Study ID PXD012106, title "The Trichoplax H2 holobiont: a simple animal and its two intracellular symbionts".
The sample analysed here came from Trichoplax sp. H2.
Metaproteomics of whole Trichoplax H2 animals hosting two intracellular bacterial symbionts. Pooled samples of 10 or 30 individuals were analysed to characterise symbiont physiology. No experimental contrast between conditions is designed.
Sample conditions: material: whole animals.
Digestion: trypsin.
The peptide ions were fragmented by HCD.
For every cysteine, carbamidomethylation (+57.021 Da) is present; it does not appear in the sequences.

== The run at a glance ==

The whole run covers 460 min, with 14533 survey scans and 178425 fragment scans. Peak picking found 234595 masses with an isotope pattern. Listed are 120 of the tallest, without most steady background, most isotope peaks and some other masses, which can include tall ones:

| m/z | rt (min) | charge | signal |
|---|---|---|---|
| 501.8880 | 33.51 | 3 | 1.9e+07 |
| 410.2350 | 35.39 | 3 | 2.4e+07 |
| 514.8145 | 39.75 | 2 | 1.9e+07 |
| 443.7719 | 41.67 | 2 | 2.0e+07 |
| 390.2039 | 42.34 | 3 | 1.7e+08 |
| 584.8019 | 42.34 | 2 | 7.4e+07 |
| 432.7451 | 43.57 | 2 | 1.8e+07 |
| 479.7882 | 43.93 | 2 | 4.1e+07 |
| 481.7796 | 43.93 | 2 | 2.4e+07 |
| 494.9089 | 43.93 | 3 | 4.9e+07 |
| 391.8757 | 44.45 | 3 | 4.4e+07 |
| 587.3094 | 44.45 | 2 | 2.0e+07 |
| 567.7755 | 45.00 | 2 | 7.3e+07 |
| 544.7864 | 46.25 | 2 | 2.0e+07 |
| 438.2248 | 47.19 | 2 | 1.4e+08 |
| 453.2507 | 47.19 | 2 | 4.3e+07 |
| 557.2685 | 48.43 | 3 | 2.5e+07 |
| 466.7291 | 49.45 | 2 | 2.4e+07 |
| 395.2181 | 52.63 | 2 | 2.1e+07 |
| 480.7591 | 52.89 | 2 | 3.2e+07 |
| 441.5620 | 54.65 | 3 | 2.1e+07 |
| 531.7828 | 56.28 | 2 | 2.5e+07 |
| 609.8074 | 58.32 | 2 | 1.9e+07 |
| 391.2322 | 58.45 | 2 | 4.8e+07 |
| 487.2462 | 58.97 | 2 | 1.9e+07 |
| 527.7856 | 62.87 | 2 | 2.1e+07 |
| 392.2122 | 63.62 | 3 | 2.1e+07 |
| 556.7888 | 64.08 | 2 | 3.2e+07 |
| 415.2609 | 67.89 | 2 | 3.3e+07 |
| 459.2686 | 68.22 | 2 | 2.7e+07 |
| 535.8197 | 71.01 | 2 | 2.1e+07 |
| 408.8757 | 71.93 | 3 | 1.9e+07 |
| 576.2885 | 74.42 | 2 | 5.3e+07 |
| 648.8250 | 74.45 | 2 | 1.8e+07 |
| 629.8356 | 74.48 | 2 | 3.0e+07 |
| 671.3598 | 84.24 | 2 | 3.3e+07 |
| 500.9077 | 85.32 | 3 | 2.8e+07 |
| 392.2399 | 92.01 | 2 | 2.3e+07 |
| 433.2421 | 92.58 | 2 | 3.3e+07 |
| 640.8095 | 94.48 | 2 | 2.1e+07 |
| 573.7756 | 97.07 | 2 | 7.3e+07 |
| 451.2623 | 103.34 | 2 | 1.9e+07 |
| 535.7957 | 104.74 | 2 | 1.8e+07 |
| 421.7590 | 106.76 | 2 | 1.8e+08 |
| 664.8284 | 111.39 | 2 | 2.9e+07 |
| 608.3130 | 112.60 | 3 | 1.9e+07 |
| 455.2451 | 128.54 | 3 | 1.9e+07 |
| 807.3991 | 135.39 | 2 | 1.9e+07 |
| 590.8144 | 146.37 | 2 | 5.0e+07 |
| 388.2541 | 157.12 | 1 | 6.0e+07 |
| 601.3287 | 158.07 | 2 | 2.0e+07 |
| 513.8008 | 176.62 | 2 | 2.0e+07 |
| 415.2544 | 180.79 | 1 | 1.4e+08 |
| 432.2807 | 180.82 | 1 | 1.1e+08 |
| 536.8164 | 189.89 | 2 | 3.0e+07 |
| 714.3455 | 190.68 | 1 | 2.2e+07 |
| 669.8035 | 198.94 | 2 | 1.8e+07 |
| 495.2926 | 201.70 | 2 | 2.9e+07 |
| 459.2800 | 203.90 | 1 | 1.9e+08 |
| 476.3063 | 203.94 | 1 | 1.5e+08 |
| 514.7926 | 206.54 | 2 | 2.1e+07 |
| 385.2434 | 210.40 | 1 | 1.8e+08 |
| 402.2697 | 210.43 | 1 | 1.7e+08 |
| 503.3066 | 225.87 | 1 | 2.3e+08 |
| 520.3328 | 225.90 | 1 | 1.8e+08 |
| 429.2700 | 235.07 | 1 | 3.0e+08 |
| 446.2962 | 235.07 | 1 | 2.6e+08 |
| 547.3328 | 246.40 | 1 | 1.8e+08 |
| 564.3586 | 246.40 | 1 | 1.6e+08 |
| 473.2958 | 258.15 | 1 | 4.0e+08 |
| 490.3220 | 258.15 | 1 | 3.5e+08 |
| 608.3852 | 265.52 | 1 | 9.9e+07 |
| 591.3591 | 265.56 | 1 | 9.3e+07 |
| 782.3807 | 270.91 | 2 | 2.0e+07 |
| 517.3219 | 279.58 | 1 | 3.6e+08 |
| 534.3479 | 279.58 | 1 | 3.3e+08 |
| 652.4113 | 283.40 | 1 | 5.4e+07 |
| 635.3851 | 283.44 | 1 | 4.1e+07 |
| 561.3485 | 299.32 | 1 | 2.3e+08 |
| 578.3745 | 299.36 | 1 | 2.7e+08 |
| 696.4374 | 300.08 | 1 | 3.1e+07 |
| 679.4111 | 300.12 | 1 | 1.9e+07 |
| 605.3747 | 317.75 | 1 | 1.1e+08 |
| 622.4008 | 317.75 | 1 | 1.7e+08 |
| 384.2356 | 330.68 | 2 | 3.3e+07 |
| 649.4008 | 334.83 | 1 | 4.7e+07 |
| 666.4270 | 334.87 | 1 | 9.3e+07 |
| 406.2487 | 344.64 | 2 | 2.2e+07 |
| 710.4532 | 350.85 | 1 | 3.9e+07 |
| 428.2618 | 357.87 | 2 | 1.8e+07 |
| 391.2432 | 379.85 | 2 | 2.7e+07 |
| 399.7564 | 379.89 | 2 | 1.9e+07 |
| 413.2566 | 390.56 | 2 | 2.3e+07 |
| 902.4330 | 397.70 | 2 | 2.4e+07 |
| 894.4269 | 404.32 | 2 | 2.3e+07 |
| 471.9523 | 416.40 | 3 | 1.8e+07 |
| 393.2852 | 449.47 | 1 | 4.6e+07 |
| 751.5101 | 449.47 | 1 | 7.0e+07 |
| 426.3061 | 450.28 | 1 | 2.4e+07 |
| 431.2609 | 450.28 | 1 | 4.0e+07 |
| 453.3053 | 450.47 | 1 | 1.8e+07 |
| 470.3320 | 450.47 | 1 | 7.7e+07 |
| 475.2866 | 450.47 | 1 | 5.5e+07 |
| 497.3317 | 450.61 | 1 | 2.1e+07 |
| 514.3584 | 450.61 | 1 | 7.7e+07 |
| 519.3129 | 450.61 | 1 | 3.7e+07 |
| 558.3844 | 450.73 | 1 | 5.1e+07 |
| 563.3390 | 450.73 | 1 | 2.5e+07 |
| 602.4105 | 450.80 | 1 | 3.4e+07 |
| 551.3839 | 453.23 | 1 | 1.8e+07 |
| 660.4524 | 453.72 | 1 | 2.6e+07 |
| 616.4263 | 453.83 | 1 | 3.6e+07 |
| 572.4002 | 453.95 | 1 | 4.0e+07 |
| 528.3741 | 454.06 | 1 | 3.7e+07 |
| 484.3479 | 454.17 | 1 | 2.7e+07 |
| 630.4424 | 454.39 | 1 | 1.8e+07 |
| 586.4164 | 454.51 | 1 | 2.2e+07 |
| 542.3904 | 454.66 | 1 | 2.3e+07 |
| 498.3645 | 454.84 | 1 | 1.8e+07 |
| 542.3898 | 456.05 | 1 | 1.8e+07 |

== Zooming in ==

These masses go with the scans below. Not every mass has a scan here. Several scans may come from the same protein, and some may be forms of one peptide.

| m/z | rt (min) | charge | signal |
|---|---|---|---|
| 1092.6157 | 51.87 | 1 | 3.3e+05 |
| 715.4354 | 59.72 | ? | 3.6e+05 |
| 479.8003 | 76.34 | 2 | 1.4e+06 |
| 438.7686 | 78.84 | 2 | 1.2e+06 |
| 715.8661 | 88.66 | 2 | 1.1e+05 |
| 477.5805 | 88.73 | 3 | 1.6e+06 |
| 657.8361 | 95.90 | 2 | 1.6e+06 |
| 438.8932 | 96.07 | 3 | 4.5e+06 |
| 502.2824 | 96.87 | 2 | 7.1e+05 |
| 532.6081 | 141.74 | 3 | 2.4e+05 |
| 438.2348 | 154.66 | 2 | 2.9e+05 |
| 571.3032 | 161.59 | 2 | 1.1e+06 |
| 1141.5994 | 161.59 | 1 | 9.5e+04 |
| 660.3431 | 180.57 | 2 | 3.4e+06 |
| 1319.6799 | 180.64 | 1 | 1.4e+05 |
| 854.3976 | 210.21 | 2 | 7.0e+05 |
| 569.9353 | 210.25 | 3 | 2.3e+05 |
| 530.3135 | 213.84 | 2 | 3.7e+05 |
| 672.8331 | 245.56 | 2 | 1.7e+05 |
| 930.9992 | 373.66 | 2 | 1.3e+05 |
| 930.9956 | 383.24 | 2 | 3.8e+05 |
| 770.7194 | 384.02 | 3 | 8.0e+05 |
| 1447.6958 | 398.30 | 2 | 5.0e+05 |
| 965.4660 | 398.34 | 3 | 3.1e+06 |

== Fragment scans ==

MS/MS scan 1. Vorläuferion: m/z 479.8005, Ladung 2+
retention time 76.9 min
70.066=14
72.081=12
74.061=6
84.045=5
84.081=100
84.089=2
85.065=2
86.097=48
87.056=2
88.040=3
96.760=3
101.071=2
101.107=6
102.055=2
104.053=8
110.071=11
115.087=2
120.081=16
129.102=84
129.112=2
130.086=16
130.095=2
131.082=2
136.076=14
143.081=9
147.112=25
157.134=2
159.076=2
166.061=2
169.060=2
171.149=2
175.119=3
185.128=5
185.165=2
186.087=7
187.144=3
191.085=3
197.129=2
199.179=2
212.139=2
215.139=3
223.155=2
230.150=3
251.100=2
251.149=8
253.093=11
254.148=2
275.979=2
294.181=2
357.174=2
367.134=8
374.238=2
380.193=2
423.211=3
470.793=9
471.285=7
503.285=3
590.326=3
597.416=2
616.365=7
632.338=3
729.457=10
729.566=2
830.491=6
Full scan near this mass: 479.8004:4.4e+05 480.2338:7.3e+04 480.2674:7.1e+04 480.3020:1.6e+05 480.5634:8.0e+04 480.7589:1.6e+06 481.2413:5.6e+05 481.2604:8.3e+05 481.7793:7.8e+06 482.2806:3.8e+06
Peak identities: y1 at 147.112 | y3 at 374.238 | y4 at 503.285 | y5 at 616.365 | y6 at 729.457 | y7 at 830.491 | b2 at 230.150 | y1-H2O at 129.102 | y1-NH3 at 130.086 | b2-H2O at 212.139 | a1 at 101.107 | precursor-H2O++ at 470.793 | precursor-NH3++ at 471.285 | internal LEN at 357.174 | imm(T) at 74.061 | imm(E-H2O) at 84.045 | imm(K-NH3) at 84.081 | imm(L/I) at 86.097 | imm(N) at 87.056 | imm(E) at 102.055
Peptide candidates:
  KTILENIK, 99%
Source protein: Aminopeptidase (TRIADDRAFT_36517, B3S7T8, Trichoplax adhaerens)

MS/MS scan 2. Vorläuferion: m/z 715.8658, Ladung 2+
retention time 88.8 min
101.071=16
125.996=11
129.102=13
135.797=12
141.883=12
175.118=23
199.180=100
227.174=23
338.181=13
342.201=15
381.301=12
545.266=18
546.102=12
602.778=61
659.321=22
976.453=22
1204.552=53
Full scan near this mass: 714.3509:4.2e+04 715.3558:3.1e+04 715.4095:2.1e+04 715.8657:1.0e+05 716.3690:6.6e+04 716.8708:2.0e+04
Peak identities: y1 at 175.118 | y2 at 338.181 | y7 at 976.453 | y8++ at 545.266 | y9 at 1204.552 | y9++ at 602.778 | y10++ at 659.321 | b2 at 227.174 | b3 at 342.201 | a2 at 199.180
Peptide candidates:
  LIDIEDEHKYR, 99%
Source protein: 40S ribosomal protein S6 (TRIADDRAFT_63768, B3RSK1, Trichoplax adhaerens)

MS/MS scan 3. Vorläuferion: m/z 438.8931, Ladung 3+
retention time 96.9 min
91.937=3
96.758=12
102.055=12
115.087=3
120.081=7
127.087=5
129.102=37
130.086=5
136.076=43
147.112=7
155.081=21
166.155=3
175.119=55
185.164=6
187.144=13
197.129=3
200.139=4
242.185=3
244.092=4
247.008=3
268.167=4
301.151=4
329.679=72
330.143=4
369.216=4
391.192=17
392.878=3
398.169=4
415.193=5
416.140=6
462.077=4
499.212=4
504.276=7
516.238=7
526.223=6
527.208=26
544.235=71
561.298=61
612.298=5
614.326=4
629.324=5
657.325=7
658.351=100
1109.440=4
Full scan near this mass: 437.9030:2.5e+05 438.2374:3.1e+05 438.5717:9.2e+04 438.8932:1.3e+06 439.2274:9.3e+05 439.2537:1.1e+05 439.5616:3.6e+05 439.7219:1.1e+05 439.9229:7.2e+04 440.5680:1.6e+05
Peak identities: y1 at 175.119 | y3 at 391.192 | y4 at 504.276 | y5 at 561.298 | y6 at 658.351 | y6++ at 329.679 | b3 at 301.151 | b4 at 415.193 | b5 at 544.235 | b6 at 657.325 | b4-NH3 at 398.169 | b5-H2O at 526.223 | b5-NH3 at 527.208 | a5 at 516.238 | a6 at 629.324 | internal PG-CO at 127.087 | internal PG at 155.081 | internal NE at 244.092 | internal IPG at 268.167 | internal GDNE at 416.140 | imm(E) at 102.055
Peptide candidates:
  KGDNEIPGLTDR, 99%
Source protein: 40S ribosomal protein S6 (TRIADDRAFT_63768, B3RSK1, Trichoplax adhaerens)

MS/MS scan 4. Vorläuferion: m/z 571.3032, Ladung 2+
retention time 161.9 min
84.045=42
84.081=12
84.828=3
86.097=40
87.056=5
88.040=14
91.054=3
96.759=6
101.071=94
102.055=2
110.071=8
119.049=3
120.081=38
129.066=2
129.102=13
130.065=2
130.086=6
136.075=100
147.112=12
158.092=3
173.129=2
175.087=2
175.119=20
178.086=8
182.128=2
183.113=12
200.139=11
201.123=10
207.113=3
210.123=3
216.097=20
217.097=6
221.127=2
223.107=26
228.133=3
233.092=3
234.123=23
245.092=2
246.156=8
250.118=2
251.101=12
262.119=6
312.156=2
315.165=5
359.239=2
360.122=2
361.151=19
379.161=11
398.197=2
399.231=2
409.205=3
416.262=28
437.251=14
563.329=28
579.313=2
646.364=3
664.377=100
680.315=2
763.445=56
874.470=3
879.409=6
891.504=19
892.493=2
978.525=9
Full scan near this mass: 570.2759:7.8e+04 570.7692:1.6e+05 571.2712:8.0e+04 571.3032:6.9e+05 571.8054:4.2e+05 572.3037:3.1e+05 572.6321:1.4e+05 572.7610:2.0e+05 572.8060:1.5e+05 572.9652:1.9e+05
Peak identities: y1 at 175.119 | y2 at 246.156 | y3 at 359.239 | y4 at 416.262 | y5 at 563.329 | y6 at 664.377 | y7 at 763.445 | y8 at 891.504 | b2 at 251.101 | b3 at 379.161 | y1-NH3 at 158.092 | y4-NH3 at 399.231 | y6-H2O at 646.364 | y8-NH3 at 874.470 | y8-H2O++ at 437.251 | b2-H2O at 233.092 | b3-H2O at 361.151 | a2 at 223.107 | internal VT-CO at 173.129 | internal VT-H2O at 183.113 | internal QV-CO at 200.139 | internal VT at 201.123 | internal SQ at 216.097 | internal QV at 228.133 | internal SQV at 315.165 | imm(Q-NH3) at 84.045 | imm(L/I) at 86.097 | imm(Q) at 101.071 | imm(F) at 120.081 | imm(Y) at 136.075
Peptide candidates:
  YSQVTFGLAR, 99%
Source protein: Aminopeptidase (TRIADDRAFT_36517, B3S7T8, Trichoplax adhaerens)

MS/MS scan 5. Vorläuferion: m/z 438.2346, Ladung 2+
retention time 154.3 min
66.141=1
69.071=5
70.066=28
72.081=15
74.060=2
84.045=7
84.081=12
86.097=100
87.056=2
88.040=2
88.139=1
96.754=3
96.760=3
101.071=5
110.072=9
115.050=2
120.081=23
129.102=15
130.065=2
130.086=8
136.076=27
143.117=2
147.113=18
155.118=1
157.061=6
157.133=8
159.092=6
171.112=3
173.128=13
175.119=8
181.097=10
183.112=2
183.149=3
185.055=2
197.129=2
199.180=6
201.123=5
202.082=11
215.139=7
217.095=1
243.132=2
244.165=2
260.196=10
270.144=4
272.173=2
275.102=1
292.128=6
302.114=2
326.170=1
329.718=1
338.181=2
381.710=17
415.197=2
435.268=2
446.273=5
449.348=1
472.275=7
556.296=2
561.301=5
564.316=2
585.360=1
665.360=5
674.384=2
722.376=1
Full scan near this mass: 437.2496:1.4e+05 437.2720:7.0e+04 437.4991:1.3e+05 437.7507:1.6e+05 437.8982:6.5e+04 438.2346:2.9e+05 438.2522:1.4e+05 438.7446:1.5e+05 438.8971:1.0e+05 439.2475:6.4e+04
Peak identities: y1 at 147.113 | y2 at 260.196 | y3 at 446.273 | y4 at 561.301 | y5 at 674.384 | b2 at 202.082 | y1-H2O at 129.102 | y1-NH3 at 130.086 | b2-NH3 at 185.055 | internal IDW at 415.197 | imm(K-NH3) at 84.081 | imm(L/I) at 86.097 | imm(N) at 87.056 | imm(D) at 88.040 | imm(W) at 159.092
Peptide candidates:
  SNIDWLK, 98%
Source protein: Aminopeptidase (TRIADDRAFT_36517, B3S7T8, Trichoplax adhaerens)

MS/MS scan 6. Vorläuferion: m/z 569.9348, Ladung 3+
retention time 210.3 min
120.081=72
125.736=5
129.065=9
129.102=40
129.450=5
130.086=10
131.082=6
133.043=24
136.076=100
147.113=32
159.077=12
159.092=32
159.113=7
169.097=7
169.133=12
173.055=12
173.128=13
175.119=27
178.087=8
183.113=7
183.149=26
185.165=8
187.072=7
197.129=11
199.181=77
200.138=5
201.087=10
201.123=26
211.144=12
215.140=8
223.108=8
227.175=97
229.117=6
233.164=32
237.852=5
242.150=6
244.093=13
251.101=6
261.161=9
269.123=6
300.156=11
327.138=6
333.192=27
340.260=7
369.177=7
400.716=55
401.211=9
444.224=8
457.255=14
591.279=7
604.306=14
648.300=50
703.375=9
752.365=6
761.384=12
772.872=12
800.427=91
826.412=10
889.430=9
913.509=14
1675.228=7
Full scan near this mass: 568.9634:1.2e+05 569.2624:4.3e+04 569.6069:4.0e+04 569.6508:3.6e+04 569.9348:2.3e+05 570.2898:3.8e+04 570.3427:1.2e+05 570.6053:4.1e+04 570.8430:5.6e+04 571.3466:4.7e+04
Peak identities: y1 at 147.113 | y2 at 333.192 | y4 at 591.279 | y5 at 648.300 | y6 at 761.384 | b2 at 201.123 | y1-H2O at 129.102 | y1-NH3 at 130.086 | y3-H2O at 444.224 | y3-NH3++ at 223.108 | b2-H2O at 183.113 | a2 at 173.128 | internal AEV at 300.156 | imm(C(cam)) at 133.043 | imm(W) at 159.092
Peptide candidates:
  ISAEVSAECLGEEWK, 99%
Source protein: 40S ribosomal protein S6 (TRIADDRAFT_63768, B3RSK1, Trichoplax adhaerens)

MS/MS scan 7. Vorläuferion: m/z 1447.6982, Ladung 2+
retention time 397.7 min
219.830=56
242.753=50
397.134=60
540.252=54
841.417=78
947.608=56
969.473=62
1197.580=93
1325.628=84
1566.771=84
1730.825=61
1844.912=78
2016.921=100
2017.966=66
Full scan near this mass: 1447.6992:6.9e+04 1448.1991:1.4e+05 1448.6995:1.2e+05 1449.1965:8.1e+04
Peak identities: y7 at 841.417 | y8 at 969.473 | y10 at 1197.580 | y11 at 1325.628 | y13 at 1566.771 | y15 at 1844.912 | y17 at 2016.921
Peptide candidates:
  AAESLTSAFATDYQLQEVQNFFNTAK, 60%
  another sequence or form, 40%
Source protein: Aminopeptidase (TRIADDRAFT_36517, B3S7T8, Trichoplax adhaerens), if the peptide is right

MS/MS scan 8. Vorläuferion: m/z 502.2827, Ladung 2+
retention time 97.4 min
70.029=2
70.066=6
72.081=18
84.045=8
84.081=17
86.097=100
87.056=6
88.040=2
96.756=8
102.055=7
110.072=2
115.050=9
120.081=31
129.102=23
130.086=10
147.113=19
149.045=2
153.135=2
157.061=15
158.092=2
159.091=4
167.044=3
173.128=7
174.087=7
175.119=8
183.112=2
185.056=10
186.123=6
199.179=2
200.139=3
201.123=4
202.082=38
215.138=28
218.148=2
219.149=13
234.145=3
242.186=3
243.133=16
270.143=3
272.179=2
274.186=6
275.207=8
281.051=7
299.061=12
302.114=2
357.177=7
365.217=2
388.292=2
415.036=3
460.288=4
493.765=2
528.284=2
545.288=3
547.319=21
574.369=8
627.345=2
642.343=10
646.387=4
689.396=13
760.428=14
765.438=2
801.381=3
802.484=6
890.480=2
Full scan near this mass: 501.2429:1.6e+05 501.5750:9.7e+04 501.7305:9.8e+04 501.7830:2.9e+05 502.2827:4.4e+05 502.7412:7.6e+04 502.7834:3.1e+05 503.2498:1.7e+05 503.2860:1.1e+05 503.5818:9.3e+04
Relative to scan 5, the neutral mass is about 128.10 Da heavier. Shared peaks include that scan's b2 and y1. Shifted by that mass: scan 5's y2 to 388.292 (y3 here), y3 to 574.369 (y4 here), y4 to 689.396 (y5 here), y5 to 802.484 (y6 here).
Peak identities: y1 at 147.113 | y2 at 275.207 | y3 at 388.292 | y4 at 574.369 | y5 at 689.396 | y6 at 802.484 | b2 at 202.082 | y1-H2O at 129.102 | y1-NH3 at 130.086 | b2-NH3 at 185.056 | a2 at 174.087 | precursor-NH3++ at 493.765 | internal IDWL at 528.284 | imm(K-NH3) at 84.081 | imm(L/I) at 86.097 | imm(N) at 87.056 | imm(D) at 88.040 | imm(W) at 159.091
Peptide candidates:
  SNIDWLKK, 99%
Source protein: Aminopeptidase (TRIADDRAFT_36517, B3S7T8, Trichoplax adhaerens)

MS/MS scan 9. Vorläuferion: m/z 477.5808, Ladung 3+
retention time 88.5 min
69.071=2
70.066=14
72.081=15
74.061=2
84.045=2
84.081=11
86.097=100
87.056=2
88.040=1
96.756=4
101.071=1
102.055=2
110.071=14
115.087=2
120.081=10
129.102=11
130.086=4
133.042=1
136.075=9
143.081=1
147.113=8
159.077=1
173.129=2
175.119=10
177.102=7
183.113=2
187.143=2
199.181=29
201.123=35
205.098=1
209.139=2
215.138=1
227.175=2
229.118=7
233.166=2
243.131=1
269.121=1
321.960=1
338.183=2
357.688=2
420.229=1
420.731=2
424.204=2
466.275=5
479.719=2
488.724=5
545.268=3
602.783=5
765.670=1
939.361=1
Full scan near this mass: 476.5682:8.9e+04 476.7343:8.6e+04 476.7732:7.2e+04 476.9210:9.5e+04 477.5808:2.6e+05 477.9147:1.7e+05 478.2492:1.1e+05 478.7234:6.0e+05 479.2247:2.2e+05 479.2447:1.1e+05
Same neutral mass as scan 2, at another charge and at about the same time. Recurring here: that scan's b2, y1, y2, y8++ and y9++.
Peak identities: y1 at 175.119 | y2 at 338.183 | y3 at 466.275 | y6++ at 424.204 | y7++ at 488.724 | y8++ at 545.268 | y9++ at 602.783 | b2 at 227.175 | y5-H2O++ at 357.688 | y7-H2O++ at 479.719 | a2 at 199.181 | internal ID-CO at 201.123 | internal IE-CO at 215.138 | internal ID at 229.118 | internal IE at 243.131 | imm(E-H2O) at 84.045 | imm(K-NH3) at 84.081 | imm(L/I) at 86.097 | imm(D) at 88.040 | imm(E) at 102.055 | imm(H) at 110.071 | imm(Y) at 136.075
Peptide candidates:
  LIDIEDEHKYR, 99%
Source protein: 40S ribosomal protein S6 (TRIADDRAFT_63768, B3RSK1, Trichoplax adhaerens)

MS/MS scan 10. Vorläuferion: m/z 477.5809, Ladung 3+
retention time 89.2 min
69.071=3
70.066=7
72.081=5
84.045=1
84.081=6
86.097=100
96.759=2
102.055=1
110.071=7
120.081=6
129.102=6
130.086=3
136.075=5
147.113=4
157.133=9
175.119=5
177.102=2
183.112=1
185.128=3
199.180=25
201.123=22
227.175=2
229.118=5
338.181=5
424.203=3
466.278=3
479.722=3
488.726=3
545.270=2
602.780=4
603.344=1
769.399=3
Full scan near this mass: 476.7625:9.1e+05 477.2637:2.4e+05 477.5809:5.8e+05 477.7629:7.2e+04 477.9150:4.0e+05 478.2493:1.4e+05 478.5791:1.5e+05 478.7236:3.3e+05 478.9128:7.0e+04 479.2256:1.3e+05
The same precursor as scan 9. The peaks in common include scan 9's b2, y1, y2, y3, y6++, y7++, y8++ and y9++.
Peak identities: y1 at 175.119 | y2 at 338.181 | y3 at 466.278 | y4 at 603.344 | y6++ at 424.203 | y7++ at 488.726 | y8++ at 545.270 | y9++ at 602.780 | b2 at 227.175 | y7-H2O++ at 479.722 | a2 at 199.180 | internal ID-CO at 201.123 | internal ID at 229.118 | imm(E-H2O) at 84.045 | imm(K-NH3) at 84.081 | imm(L/I) at 86.097 | imm(E) at 102.055 | imm(H) at 110.071 | imm(Y) at 136.075
Peptide candidates:
  LIDIEDEHKYR, 99%
Source protein: 40S ribosomal protein S6 (TRIADDRAFT_63768, B3RSK1, Trichoplax adhaerens)

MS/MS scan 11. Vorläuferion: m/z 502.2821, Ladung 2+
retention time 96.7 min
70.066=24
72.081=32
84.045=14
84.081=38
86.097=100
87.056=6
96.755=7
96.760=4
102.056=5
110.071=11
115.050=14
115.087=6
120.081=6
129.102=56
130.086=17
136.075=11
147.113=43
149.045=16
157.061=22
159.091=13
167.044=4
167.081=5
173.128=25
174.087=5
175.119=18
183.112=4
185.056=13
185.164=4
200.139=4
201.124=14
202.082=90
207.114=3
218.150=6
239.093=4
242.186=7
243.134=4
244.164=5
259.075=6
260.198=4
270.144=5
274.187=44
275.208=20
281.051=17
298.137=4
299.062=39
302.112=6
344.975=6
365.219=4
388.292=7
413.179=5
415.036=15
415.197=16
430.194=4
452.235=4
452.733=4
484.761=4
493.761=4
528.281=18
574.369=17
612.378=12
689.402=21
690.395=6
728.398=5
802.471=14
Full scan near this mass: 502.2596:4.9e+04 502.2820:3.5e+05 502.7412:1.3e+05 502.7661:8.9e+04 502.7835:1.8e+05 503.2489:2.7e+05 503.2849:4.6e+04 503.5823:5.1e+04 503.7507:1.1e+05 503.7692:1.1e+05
The same precursor as scan 8. Shared peaks include scan 8's b2, y1, y2, y3, y4 and y5.
Peak identities: y1 at 147.113 | y2 at 275.208 | y3 at 388.292 | y4 at 574.369 | y5 at 689.402 | b2 at 202.082 | b4 at 430.194 | y1-H2O at 129.102 | y1-NH3 at 130.086 | b2-NH3 at 185.056 | b3-NH3 at 298.137 | a2 at 174.087 | internal IDW at 415.197 | internal IDWL at 528.281 | imm(K-NH3) at 84.081 | imm(L/I) at 86.097 | imm(N) at 87.056 | imm(W) at 159.091
Peptide candidates:
  SNIDWLKK, 99%
Source protein: Aminopeptidase (TRIADDRAFT_36517, B3S7T8, Trichoplax adhaerens)

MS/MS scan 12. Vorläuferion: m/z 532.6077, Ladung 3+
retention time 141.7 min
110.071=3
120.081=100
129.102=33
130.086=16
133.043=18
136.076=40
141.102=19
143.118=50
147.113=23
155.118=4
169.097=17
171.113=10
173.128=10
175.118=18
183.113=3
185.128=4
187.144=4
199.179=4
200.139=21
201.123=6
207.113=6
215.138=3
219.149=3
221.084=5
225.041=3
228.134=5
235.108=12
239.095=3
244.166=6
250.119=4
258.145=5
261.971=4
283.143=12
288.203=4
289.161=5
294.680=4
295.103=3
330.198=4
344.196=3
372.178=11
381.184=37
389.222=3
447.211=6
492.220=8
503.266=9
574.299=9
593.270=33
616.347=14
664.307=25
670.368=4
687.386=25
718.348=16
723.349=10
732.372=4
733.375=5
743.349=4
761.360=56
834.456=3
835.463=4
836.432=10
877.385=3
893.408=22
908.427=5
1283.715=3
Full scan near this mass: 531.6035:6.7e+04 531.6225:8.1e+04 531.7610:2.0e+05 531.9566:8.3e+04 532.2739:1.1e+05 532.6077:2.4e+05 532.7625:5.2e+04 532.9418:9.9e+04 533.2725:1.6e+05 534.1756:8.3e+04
Peak identities: y1 at 147.113 | y4 at 492.220 | y5 at 593.270 | y6 at 664.307 | y7 at 761.360 | y7++ at 381.184 | y8 at 908.427 | b3 at 389.222 | b4 at 503.266 | b5 at 616.347 | b6 at 687.386 | b6++ at 344.196 | b7 at 834.456 | y1-H2O at 129.102 | y1-NH3 at 130.086 | y2-NH3 at 258.145 | y7-H2O at 743.349 | y7-H2O++ at 372.178 | internal PA-CO at 141.102 | internal PA at 169.097 | internal IA at 185.128 | internal LN-CO at 200.139 | internal LN at 228.134 | imm(F) at 120.081 | imm(C(cam)) at 133.043 | b7 13C at 835.463
Peptide candidates:
  M[+15.9949]KLNIAFPATGCQK via the M+1 peak, 99%
Source protein: 40S ribosomal protein S6 (TRIADDRAFT_63768, B3RSK1, Trichoplax adhaerens)

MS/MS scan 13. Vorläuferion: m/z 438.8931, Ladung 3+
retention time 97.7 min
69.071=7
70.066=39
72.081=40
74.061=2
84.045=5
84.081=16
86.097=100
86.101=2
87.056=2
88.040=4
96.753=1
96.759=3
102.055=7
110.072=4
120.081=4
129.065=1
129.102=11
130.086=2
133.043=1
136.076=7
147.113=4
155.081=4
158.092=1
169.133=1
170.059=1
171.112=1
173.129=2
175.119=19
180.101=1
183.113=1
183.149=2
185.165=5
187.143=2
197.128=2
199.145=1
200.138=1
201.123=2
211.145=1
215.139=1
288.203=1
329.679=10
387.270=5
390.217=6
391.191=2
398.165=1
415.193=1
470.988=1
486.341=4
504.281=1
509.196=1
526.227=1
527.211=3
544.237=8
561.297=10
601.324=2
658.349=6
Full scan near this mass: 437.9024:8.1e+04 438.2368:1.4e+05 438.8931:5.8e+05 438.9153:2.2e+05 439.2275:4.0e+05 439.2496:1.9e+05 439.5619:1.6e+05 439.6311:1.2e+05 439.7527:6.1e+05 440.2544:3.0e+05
Same precursor as scan 3. Shared peaks include scan 3's b4, b5, y1, y3, y4, y5, y6 and y6++.
Peak identities: y1 at 175.119 | y3 at 391.191 | y4 at 504.281 | y5 at 561.297 | y6 at 658.349 | y6++ at 329.679 | b4 at 415.193 | b5 at 544.237 | y1-NH3 at 158.092 | b4-NH3 at 398.165 | b5-H2O at 526.227 | b5-NH3 at 527.211 | internal PG at 155.081 | internal GL at 171.112 | internal IP-CO at 183.149 | internal LT-CO at 187.143 | internal LT-H2O at 197.128 | internal IP at 211.145 | internal LT at 215.139 | imm(P) at 70.066 | imm(T) at 74.061 | imm(E-H2O) at 84.045 | imm(K-NH3) at 84.081 | imm(L/I) at 86.097 | imm(N) at 87.056 | imm(D) at 88.040 | imm(E) at 102.055
Peptide candidates:
  KGDNEIPGLTDR, 99%
Source protein: 40S ribosomal protein S6 (TRIADDRAFT_63768, B3RSK1, Trichoplax adhaerens)

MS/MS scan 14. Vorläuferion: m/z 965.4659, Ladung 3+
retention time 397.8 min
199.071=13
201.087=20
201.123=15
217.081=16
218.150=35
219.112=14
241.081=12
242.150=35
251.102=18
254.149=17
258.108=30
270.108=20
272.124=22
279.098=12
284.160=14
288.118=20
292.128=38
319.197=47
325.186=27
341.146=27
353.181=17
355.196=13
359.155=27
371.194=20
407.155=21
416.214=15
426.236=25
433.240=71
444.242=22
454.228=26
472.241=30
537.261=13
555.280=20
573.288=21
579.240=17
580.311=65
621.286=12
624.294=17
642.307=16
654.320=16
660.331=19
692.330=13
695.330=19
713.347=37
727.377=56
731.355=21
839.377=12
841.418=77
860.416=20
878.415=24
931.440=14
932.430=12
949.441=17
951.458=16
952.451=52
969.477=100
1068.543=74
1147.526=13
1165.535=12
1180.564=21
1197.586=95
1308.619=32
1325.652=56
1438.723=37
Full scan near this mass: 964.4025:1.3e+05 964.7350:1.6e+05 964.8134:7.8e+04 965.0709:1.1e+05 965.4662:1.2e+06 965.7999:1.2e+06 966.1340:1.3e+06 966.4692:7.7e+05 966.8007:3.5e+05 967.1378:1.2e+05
Peak identities: y2 at 218.150 | y3 at 319.197 | y4 at 433.240 | y5 at 580.311 | y6 at 727.377 | y7 at 841.418 | y8 at 969.477 | y9 at 1068.543 | y10 at 1197.586 | y11 at 1325.652 | y12 at 1438.723 | b3 at 272.124 | b4 at 359.155 | b5 at 472.241 | b6 at 573.288 | b8 at 731.355 | b9 at 878.415 | b12 at 1165.535 | y2-NH3 at 201.123 | y4-NH3 at 416.214 | y8-H2O at 951.458 | y8-NH3 at 952.451 | y10-NH3 at 1180.564 | y11-NH3 at 1308.619 | y11-H2O++ at 654.320 | b4-H2O at 341.146 | b5-H2O at 454.228 | b6-H2O at 555.280 | b7-H2O at 642.307 | b8-H2O at 713.347 | b9-H2O at 860.416 | b10-H2O at 931.440 | b12-H2O at 1147.526 | a5 at 444.242 | internal ES-H2O at 199.071 | internal AE at 201.087 | internal ES at 217.081 | internal AF at 219.112 | internal QL at 242.150 | internal DY-CO at 251.102 | internal QE at 258.108 | internal AES-H2O at 270.108 | internal DY at 279.098 | internal AES at 288.118 | internal YQ at 292.128 | internal LQE-H2O at 353.181 | internal LQE at 371.194 | internal DYQ at 407.155
Peptide candidates:
  AAESLTSAFATDYQLQEVQNFFNTAK, 99%
Source protein: Aminopeptidase (TRIADDRAFT_36517, B3S7T8, Trichoplax adhaerens)

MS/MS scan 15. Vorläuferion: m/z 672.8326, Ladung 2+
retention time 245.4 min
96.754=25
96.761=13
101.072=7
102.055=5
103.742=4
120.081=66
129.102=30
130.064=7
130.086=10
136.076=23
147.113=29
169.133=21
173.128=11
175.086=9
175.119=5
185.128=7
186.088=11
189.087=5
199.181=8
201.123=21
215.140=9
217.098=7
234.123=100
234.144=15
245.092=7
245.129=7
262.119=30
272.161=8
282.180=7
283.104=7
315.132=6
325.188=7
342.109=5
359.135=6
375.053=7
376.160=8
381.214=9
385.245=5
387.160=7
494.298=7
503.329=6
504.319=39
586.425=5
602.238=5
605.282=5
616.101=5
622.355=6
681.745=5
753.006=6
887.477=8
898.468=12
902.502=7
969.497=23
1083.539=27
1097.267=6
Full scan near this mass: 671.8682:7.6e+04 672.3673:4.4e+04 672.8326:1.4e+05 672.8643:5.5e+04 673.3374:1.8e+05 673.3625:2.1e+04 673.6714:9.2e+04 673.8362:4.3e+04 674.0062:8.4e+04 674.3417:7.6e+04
Peak identities: y1 at 147.113 | y2 at 234.144 | y3 at 381.214 | y4 at 494.298 | y5 at 622.355 | y7 at 898.468 | y8 at 969.497 | y9 at 1083.539 | b2 at 262.119 | b3 at 376.160 | y1-H2O at 129.102 | y1-NH3 at 130.086 | b2-NH3 at 245.092 | b3-NH3 at 359.135 | a2 at 234.123 | internal NA at 186.088 | internal NAE at 315.132 | imm(Q) at 101.072 | imm(E) at 102.055 | imm(F) at 120.081
Peptide candidates:
  NFNAEFQLFSK, 99%
Source protein: Glutathione peroxidase (TRIADDRAFT_9015, B3S3Q7, Trichoplax adhaerens)

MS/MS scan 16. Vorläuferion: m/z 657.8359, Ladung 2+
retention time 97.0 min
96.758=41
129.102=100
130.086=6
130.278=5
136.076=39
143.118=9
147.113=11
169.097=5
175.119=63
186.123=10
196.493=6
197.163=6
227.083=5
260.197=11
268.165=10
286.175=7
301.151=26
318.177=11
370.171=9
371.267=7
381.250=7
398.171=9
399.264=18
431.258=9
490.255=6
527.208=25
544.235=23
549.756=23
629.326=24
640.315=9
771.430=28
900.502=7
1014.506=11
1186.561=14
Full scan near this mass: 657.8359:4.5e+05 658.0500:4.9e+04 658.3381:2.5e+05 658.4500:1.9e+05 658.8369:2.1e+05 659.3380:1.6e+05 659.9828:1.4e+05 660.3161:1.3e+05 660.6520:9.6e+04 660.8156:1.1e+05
The same neutral mass as scan 3, in a different charge state and at about the same time. The peaks in common include scan 3's b3, b5 and y1.
Peak identities: y1 at 175.119 | y7 at 771.430 | y9 at 1014.506 | y11 at 1186.561 | b2 at 186.123 | b3 at 301.151 | b5 at 544.235 | b2-NH3 at 169.097 | b4-NH3 at 398.171 | b5-NH3 at 527.208 | internal IPG at 268.165 | internal IPGL at 381.250
Peptide candidates:
  KGDNEIPGLTDR, 90%
Source protein: 40S ribosomal protein S6 (TRIADDRAFT_63768, B3RSK1, Trichoplax adhaerens)

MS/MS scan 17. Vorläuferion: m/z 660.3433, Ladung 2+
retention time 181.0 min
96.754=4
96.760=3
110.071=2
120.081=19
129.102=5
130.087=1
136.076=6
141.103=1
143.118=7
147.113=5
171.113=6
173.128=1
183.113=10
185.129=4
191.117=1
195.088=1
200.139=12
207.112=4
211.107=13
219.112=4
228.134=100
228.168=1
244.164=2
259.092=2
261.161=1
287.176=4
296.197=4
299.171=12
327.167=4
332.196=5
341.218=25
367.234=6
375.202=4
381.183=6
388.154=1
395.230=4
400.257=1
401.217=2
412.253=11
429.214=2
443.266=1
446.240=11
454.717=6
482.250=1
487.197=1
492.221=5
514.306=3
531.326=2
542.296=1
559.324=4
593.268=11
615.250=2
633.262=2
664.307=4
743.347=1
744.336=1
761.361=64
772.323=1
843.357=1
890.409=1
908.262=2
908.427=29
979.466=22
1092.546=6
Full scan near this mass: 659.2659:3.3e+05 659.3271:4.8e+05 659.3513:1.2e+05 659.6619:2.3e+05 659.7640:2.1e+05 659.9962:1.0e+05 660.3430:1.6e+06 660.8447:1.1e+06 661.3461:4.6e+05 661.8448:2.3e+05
Peak identities: y1 at 147.113 | y4 at 492.221 | y5 at 593.268 | y6 at 664.307 | y7 at 761.361 | y7++ at 381.183 | y8 at 908.427 | y8++ at 454.717 | y9 at 979.466 | y10 at 1092.546 | b2 at 228.134 | b3 at 341.218 | b4 at 412.253 | b5 at 559.324 | y1-H2O at 129.102 | y1-NH3 at 130.087 | y7-H2O at 743.347 | y7-NH3 at 744.336 | y8-H2O at 890.409 | b2-NH3 at 211.107 | b4-NH3 at 395.230 | b5-NH3 at 542.296 | a2 at 200.139 | a5 at 531.326 | internal IA at 185.129 | internal AF-CO at 191.117 | internal AF at 219.112 | internal NIA at 299.171 | internal PATG at 327.167 | internal IAF at 332.196 | internal NIAF at 446.240 | internal PATGC at 487.197 | internal PATGCQ at 615.250 | imm(F) at 120.081
Peptide candidates:
  LNIAFPATGCQK, 99%
Source protein: 40S ribosomal protein S6 (TRIADDRAFT_63768, B3RSK1, Trichoplax adhaerens)

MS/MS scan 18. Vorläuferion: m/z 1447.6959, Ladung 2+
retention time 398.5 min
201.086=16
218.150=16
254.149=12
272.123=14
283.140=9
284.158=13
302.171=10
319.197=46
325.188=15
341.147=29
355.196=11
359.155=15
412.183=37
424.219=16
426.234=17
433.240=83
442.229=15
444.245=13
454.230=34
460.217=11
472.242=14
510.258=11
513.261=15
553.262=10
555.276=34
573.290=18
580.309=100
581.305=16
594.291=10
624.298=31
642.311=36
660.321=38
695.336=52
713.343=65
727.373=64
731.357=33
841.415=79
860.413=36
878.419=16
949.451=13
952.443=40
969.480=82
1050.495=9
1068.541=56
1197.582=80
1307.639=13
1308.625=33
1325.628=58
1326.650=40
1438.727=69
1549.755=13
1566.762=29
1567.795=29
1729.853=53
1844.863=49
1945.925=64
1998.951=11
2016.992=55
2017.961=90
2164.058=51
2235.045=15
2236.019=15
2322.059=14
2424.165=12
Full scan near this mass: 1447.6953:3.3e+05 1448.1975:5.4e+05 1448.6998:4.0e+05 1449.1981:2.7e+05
Same neutral mass as scan 14, in a different charge state. Recurring here: scan 14's y5, y6, y7, y8, y9, y10, y11 and y12.
Peak identities: y2 at 218.150 | y3 at 319.197 | y4 at 433.240 | y5 at 580.309 | y6 at 727.373 | y7 at 841.415 | y8 at 969.480 | y9 at 1068.541 | y10 at 1197.582 | y11 at 1325.628 | y12 at 1438.727 | y13 at 1566.762 | y14 at 1729.853 | y15 at 1844.863 | y16 at 1945.925 | y17 at 2016.992 | y18 at 2164.058 | y19 at 2235.045 | y20 at 2322.059 | b3 at 272.123 | b4 at 359.155 | b5 at 472.242 | b6 at 573.290 | b7 at 660.321 | b8 at 731.357 | b9 at 878.419 | b10 at 949.451 | b11 at 1050.495 | y3-NH3 at 302.171 | y8-NH3 at 952.443 | y11-H2O at 1307.639 | y11-NH3 at 1308.625 | y13-NH3 at 1549.755 | y17-H2O at 1998.951 | b4-H2O at 341.147 | b5-H2O at 454.230 | b6-H2O at 555.276 | b7-H2O at 642.311 | b8-H2O at 713.343 | b9-H2O at 860.413 | a5 at 444.245 | internal AE at 201.086
Peptide candidates:
  AAESLTSAFATDYQLQEVQNFFNTAK, 99%
Source protein: Aminopeptidase (TRIADDRAFT_36517, B3S7T8, Trichoplax adhaerens)

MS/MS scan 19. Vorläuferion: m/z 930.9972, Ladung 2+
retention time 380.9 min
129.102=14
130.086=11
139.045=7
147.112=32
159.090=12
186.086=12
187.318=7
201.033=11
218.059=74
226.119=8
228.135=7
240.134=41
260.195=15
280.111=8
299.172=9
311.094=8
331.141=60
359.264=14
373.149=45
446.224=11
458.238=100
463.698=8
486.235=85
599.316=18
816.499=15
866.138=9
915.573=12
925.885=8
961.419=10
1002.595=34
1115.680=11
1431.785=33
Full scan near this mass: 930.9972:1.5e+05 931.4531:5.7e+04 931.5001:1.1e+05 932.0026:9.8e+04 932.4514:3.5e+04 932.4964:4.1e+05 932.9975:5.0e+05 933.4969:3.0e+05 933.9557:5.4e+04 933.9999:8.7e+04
Peak identities: y1 at 147.112 | y2 at 260.195 | y3 at 359.264 | y7 at 816.499 | y8 at 915.573 | y9 at 1002.595 | y10 at 1115.680 | y13 at 1431.785 | b2 at 218.059 | b3 at 331.141 | y1-H2O at 129.102 | y1-NH3 at 130.086 | internal NL at 228.135 | internal VLNM at 458.238
Peptide candidates:
  GCIVDSNLSVLNMVVIK, 99%
Source protein: 40S ribosomal protein S6 (TRIADDRAFT_63768, B3RSK1, Trichoplax adhaerens)

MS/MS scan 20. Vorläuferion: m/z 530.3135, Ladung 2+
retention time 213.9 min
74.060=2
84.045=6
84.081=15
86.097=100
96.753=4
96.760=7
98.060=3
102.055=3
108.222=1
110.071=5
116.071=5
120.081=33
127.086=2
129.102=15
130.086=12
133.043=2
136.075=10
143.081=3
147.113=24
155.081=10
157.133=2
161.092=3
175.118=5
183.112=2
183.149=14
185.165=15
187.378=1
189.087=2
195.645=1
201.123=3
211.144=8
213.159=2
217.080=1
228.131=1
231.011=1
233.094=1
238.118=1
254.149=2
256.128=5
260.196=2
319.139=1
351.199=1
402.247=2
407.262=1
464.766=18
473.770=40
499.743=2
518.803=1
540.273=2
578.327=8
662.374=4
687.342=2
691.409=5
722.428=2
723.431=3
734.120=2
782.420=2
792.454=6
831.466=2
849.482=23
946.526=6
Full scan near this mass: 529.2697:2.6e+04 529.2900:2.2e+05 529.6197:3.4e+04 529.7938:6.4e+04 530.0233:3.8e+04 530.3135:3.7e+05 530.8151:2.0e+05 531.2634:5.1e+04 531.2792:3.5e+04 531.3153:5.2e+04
Peak identities: y1 at 147.113 | y2 at 260.196 | y3 at 407.262 | y5 at 578.327 | y6 at 691.409 | y7 at 792.454 | y8 at 849.482 | y9 at 946.526 | y9++ at 473.770 | b2 at 211.144 | y1-H2O at 129.102 | y1-NH3 at 130.086 | y8-H2O at 831.466 | y9-H2O++ at 464.766 | b4-H2O at 351.199 | b8-H2O at 782.420 | a2 at 183.149 | internal PG-CO at 127.086 | internal PG at 155.081 | internal PGT-H2O at 238.118 | internal PGT at 256.128 | internal GNF at 319.139 | internal PGTLGN at 540.273 | imm(T) at 74.060 | imm(K-NH3) at 84.081 | imm(L/I) at 86.097 | imm(F) at 120.081
Peptide candidates:
  LPGTLGNFIK, 99%
Source protein: Glutathione peroxidase (TRIADDRAFT_9015, B3S3Q7, Trichoplax adhaerens)

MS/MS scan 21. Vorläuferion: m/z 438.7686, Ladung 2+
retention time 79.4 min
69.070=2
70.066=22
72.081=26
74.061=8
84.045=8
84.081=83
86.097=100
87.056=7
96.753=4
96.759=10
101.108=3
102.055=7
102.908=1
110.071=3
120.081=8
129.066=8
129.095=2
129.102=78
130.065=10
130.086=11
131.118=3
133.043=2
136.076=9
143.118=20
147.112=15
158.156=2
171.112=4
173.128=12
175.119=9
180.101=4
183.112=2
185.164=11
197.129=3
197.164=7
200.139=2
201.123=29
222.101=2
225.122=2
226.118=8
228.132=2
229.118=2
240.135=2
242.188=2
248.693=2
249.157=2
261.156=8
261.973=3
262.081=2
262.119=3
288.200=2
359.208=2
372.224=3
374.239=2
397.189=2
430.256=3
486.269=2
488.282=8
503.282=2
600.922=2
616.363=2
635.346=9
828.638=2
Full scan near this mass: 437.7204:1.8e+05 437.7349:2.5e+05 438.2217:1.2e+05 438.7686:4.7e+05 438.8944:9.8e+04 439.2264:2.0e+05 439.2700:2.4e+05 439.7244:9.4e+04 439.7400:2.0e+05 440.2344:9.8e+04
Peak identities: y1 at 147.112 | y2 at 261.156 | y3 at 374.239 | y4 at 488.282 | y5 at 635.346 | b2 at 242.188 | y1-H2O at 129.102 | y1-NH3 at 130.086 | b3-NH3 at 372.224 | b4-NH3 at 486.269 | a1 at 101.108 | precursor-NH3++ at 430.256 | imm(K-NH3) at 84.081 | imm(L/I) at 86.097 | imm(N) at 87.056 | imm(F) at 120.081
Peptide candidates:
  KLFNLNK, 98%
Source protein: 40S ribosomal protein S6 (TRIADDRAFT_63768, B3RSK1, Trichoplax adhaerens)

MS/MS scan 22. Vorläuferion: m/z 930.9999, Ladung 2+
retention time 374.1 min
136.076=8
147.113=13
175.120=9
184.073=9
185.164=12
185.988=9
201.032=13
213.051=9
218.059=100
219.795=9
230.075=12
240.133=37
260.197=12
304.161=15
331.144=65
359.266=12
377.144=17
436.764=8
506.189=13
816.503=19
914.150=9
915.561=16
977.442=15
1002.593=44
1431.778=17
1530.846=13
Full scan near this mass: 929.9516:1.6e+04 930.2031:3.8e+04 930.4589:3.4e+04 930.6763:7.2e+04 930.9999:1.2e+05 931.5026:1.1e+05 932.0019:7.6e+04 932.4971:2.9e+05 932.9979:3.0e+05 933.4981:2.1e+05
Same precursor as scan 19, but 7 min earlier. Recurring here: scan 19's b3, y1, y2, y3, y7, y8, y9 and y13.
Peak identities: y1 at 147.113 | y2 at 260.197 | y3 at 359.266 | y7 at 816.503 | y8 at 915.561 | y9 at 1002.593 | y13 at 1431.778 | y14 at 1530.846 | b2 at 218.059 | b3 at 331.144
Peptide candidates:
  GCIVDSNLSVLNMVVIK, 99%
Source protein: 40S ribosomal protein S6 (TRIADDRAFT_63768, B3RSK1, Trichoplax adhaerens)

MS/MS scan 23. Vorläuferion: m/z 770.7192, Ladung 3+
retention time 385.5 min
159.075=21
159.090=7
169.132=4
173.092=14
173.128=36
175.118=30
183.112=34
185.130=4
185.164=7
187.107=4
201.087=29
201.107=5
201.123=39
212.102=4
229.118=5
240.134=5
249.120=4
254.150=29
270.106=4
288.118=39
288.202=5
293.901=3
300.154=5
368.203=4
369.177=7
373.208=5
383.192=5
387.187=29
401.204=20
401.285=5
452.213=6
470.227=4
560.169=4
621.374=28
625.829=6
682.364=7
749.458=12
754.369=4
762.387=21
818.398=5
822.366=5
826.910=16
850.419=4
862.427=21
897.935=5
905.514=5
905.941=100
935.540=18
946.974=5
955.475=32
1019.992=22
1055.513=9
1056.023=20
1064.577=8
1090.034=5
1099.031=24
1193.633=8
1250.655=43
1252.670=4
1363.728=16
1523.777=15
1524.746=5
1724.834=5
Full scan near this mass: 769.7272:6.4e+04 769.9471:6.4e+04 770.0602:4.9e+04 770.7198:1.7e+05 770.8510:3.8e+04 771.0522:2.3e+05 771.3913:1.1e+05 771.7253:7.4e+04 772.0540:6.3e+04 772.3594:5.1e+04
Relative to scan 6, this peptide measures about 602.35 Da heavier. Recurring here: scan 6's b2. Shifted by that mass: that scan's y1 to 749.458 (y6 here), y2 to 935.540 (y7 here), y4 to 1193.633 (y9 here), y5 to 1250.655 (y10 here), y6 to 1363.728 (y11 here).
Peak identities: y1 at 175.118 | y2 at 288.202 | y3 at 401.285 | y5 at 621.374 | y6 at 749.458 | y7 at 935.540 | y8 at 1064.577 | y9 at 1193.633 | y10 at 1250.655 | y10++ at 625.829 | y11 at 1363.728 | y11++ at 682.364 | y12 at 1523.777 | y12++ at 762.387 | y13++ at 826.910 | y14++ at 862.427 | y15++ at 905.941 | y16++ at 955.475 | y17++ at 1019.992 | y18++ at 1055.513 | y19++ at 1099.031 | b2 at 201.123 | b4 at 401.204 | y13-NH3++ at 818.398 | y16-NH3++ at 946.974 | y19-H2O++ at 1090.034 | b2-H2O at 183.112 | b3-H2O at 254.150 | b4-H2O at 383.192 | a2 at 173.128 | a4 at 373.208 | internal SA at 159.075 | internal AE-CO at 173.092 | internal VS at 187.107 | internal AE at 201.087 | internal EV at 229.118 | internal SAE-H2O at 270.106 | internal SAE at 288.118 | internal AEV at 300.154 | internal SAEV at 387.187 | imm(W) at 159.090 | y18++ 13C at 1056.023
Peptide candidates:
  ISAEVSAECLGEEWKGYILR, 99%
Source protein: 40S ribosomal protein S6 (TRIADDRAFT_63768, B3RSK1, Trichoplax adhaerens)

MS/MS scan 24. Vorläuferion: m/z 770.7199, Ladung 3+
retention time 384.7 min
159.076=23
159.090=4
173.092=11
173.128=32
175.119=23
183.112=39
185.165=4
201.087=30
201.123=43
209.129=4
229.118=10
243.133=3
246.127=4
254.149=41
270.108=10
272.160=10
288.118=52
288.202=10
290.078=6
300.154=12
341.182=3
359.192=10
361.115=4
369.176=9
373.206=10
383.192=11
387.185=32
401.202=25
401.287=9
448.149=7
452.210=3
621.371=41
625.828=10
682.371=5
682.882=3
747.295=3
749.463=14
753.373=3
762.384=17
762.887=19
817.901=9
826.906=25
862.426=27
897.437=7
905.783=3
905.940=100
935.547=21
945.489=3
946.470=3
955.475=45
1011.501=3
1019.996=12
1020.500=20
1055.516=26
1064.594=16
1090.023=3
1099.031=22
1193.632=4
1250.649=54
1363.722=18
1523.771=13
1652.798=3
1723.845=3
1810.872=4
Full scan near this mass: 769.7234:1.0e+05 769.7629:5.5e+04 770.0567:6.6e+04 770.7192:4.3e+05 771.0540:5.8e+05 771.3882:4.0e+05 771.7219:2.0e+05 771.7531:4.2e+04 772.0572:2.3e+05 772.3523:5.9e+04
Same precursor as scan 23. Recurring here: that scan's y12++, y13++, y14++, y15++, y16++, y17++, y18++ and y19++.
Peak identities: y1 at 175.119 | y2 at 288.202 | y3 at 401.287 | y5 at 621.371 | y6 at 749.463 | y7 at 935.547 | y8 at 1064.594 | y9 at 1193.632 | y10 at 1250.649 | y10++ at 625.828 | y11 at 1363.722 | y11++ at 682.371 | y12 at 1523.771 | y12++ at 762.384 | y13 at 1652.798 | y13++ at 826.906 | y14 at 1723.845 | y14++ at 862.426 | y15 at 1810.872 | y15++ at 905.940 | y16++ at 955.475 | y17++ at 1019.996 | y18++ at 1055.516 | y19++ at 1099.031 | b2 at 201.123 | b3 at 272.160 | b4 at 401.202 | y12-H2O++ at 753.373 | y13-H2O++ at 817.901 | y16-H2O++ at 946.470 | y19-H2O++ at 1090.023 | b2-H2O at 183.112 | b3-H2O at 254.149 | b4-H2O at 383.192 | a2 at 173.128 | a4 at 373.206 | internal SA at 159.076 | internal AE-CO at 173.092 | internal AE at 201.087 | internal EV at 229.118 | internal SAE-H2O at 270.108 | internal SAE at 288.118 | internal EC at 290.078 | internal AEV at 300.154 | internal AEC at 361.115 | internal SAEV at 387.185 | internal SAEC at 448.149 | imm(W) at 159.090 | y12++ 13C at 762.887 | y17++ 13C at 1020.500
Peptide candidates:
  ISAEVSAECLGEEWKGYILR, 99%
Source protein: 40S ribosomal protein S6 (TRIADDRAFT_63768, B3RSK1, Trichoplax adhaerens)

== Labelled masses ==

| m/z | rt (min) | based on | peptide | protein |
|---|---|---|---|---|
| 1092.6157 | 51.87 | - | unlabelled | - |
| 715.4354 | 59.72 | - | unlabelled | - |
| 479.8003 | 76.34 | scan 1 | KTILENIK | Aminopeptidase (B3S7T8) |
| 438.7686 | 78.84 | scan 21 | KLFNLNK | 40S ribosomal protein S6 (B3RSK1) |
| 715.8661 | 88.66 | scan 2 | LIDIEDEHKYR | 40S ribosomal protein S6 (B3RSK1) |
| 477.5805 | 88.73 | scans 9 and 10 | LIDIEDEHKYR | 40S ribosomal protein S6 (B3RSK1) |
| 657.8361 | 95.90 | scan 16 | KGDNEIPGLTDR | 40S ribosomal protein S6 (B3RSK1) |
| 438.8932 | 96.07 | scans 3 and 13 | KGDNEIPGLTDR | 40S ribosomal protein S6 (B3RSK1) |
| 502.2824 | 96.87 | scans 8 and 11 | SNIDWLKK | Aminopeptidase (B3S7T8) |
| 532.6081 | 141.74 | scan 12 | M[+15.9949]KLNIAFPATGCQK via the M+1 peak | 40S ribosomal protein S6 (B3RSK1) |
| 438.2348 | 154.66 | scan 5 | SNIDWLK | Aminopeptidase (B3S7T8) |
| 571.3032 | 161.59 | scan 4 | YSQVTFGLAR | Aminopeptidase (B3S7T8) |
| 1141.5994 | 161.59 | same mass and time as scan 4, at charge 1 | YSQVTFGLAR | Aminopeptidase (B3S7T8) |
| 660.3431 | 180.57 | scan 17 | LNIAFPATGCQK | 40S ribosomal protein S6 (B3RSK1) |
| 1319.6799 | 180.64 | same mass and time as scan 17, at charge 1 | LNIAFPATGCQK | 40S ribosomal protein S6 (B3RSK1) |
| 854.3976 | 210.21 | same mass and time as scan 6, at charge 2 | ISAEVSAECLGEEWK | 40S ribosomal protein S6 (B3RSK1) |
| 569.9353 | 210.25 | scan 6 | ISAEVSAECLGEEWK | 40S ribosomal protein S6 (B3RSK1) |
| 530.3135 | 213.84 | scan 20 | LPGTLGNFIK | Glutathione peroxidase (B3S3Q7) |
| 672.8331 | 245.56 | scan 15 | NFNAEFQLFSK | Glutathione peroxidase (B3S3Q7) |
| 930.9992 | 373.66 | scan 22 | GCIVDSNLSVLNMVVIK | 40S ribosomal protein S6 (B3RSK1) |
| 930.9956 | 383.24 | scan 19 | GCIVDSNLSVLNMVVIK | 40S ribosomal protein S6 (B3RSK1) |
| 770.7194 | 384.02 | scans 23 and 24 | ISAEVSAECLGEEWKGYILR | 40S ribosomal protein S6 (B3RSK1) |
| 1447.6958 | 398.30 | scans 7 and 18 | AAESLTSAFATDYQLQEVQNFFNTAK | Aminopeptidase (B3S7T8) |
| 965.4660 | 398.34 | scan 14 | AAESLTSAFATDYQLQEVQNFFNTAK | Aminopeptidase (B3S7T8) |

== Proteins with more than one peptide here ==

- Scans 1, 4, 5, 8, 11, 14 and 18: 5 peptides of Aminopeptidase (TRIADDRAFT_36517, B3S7T8, Trichoplax adhaerens). These scans cover residues 799-834 and 844-859 of its 874 residues. Scan 7 may belong here too.
- Scans 2, 3, 6, 9, 10, 12, 13, 16, 17, 19, 21, 22, 23 and 24: 8 peptides of 40S ribosomal protein S6 (TRIADDRAFT_63768, B3RSK1, Trichoplax adhaerens). These scans cover residues 39-63, 70-89, 137-165 and 181-187 of its 280 residues.
- Scans 15 and 20: 2 peptides of Glutathione peroxidase (TRIADDRAFT_9015, B3S3Q7, Trichoplax adhaerens). These scans cover residues 14-24 and 43-52 of its 76 residues.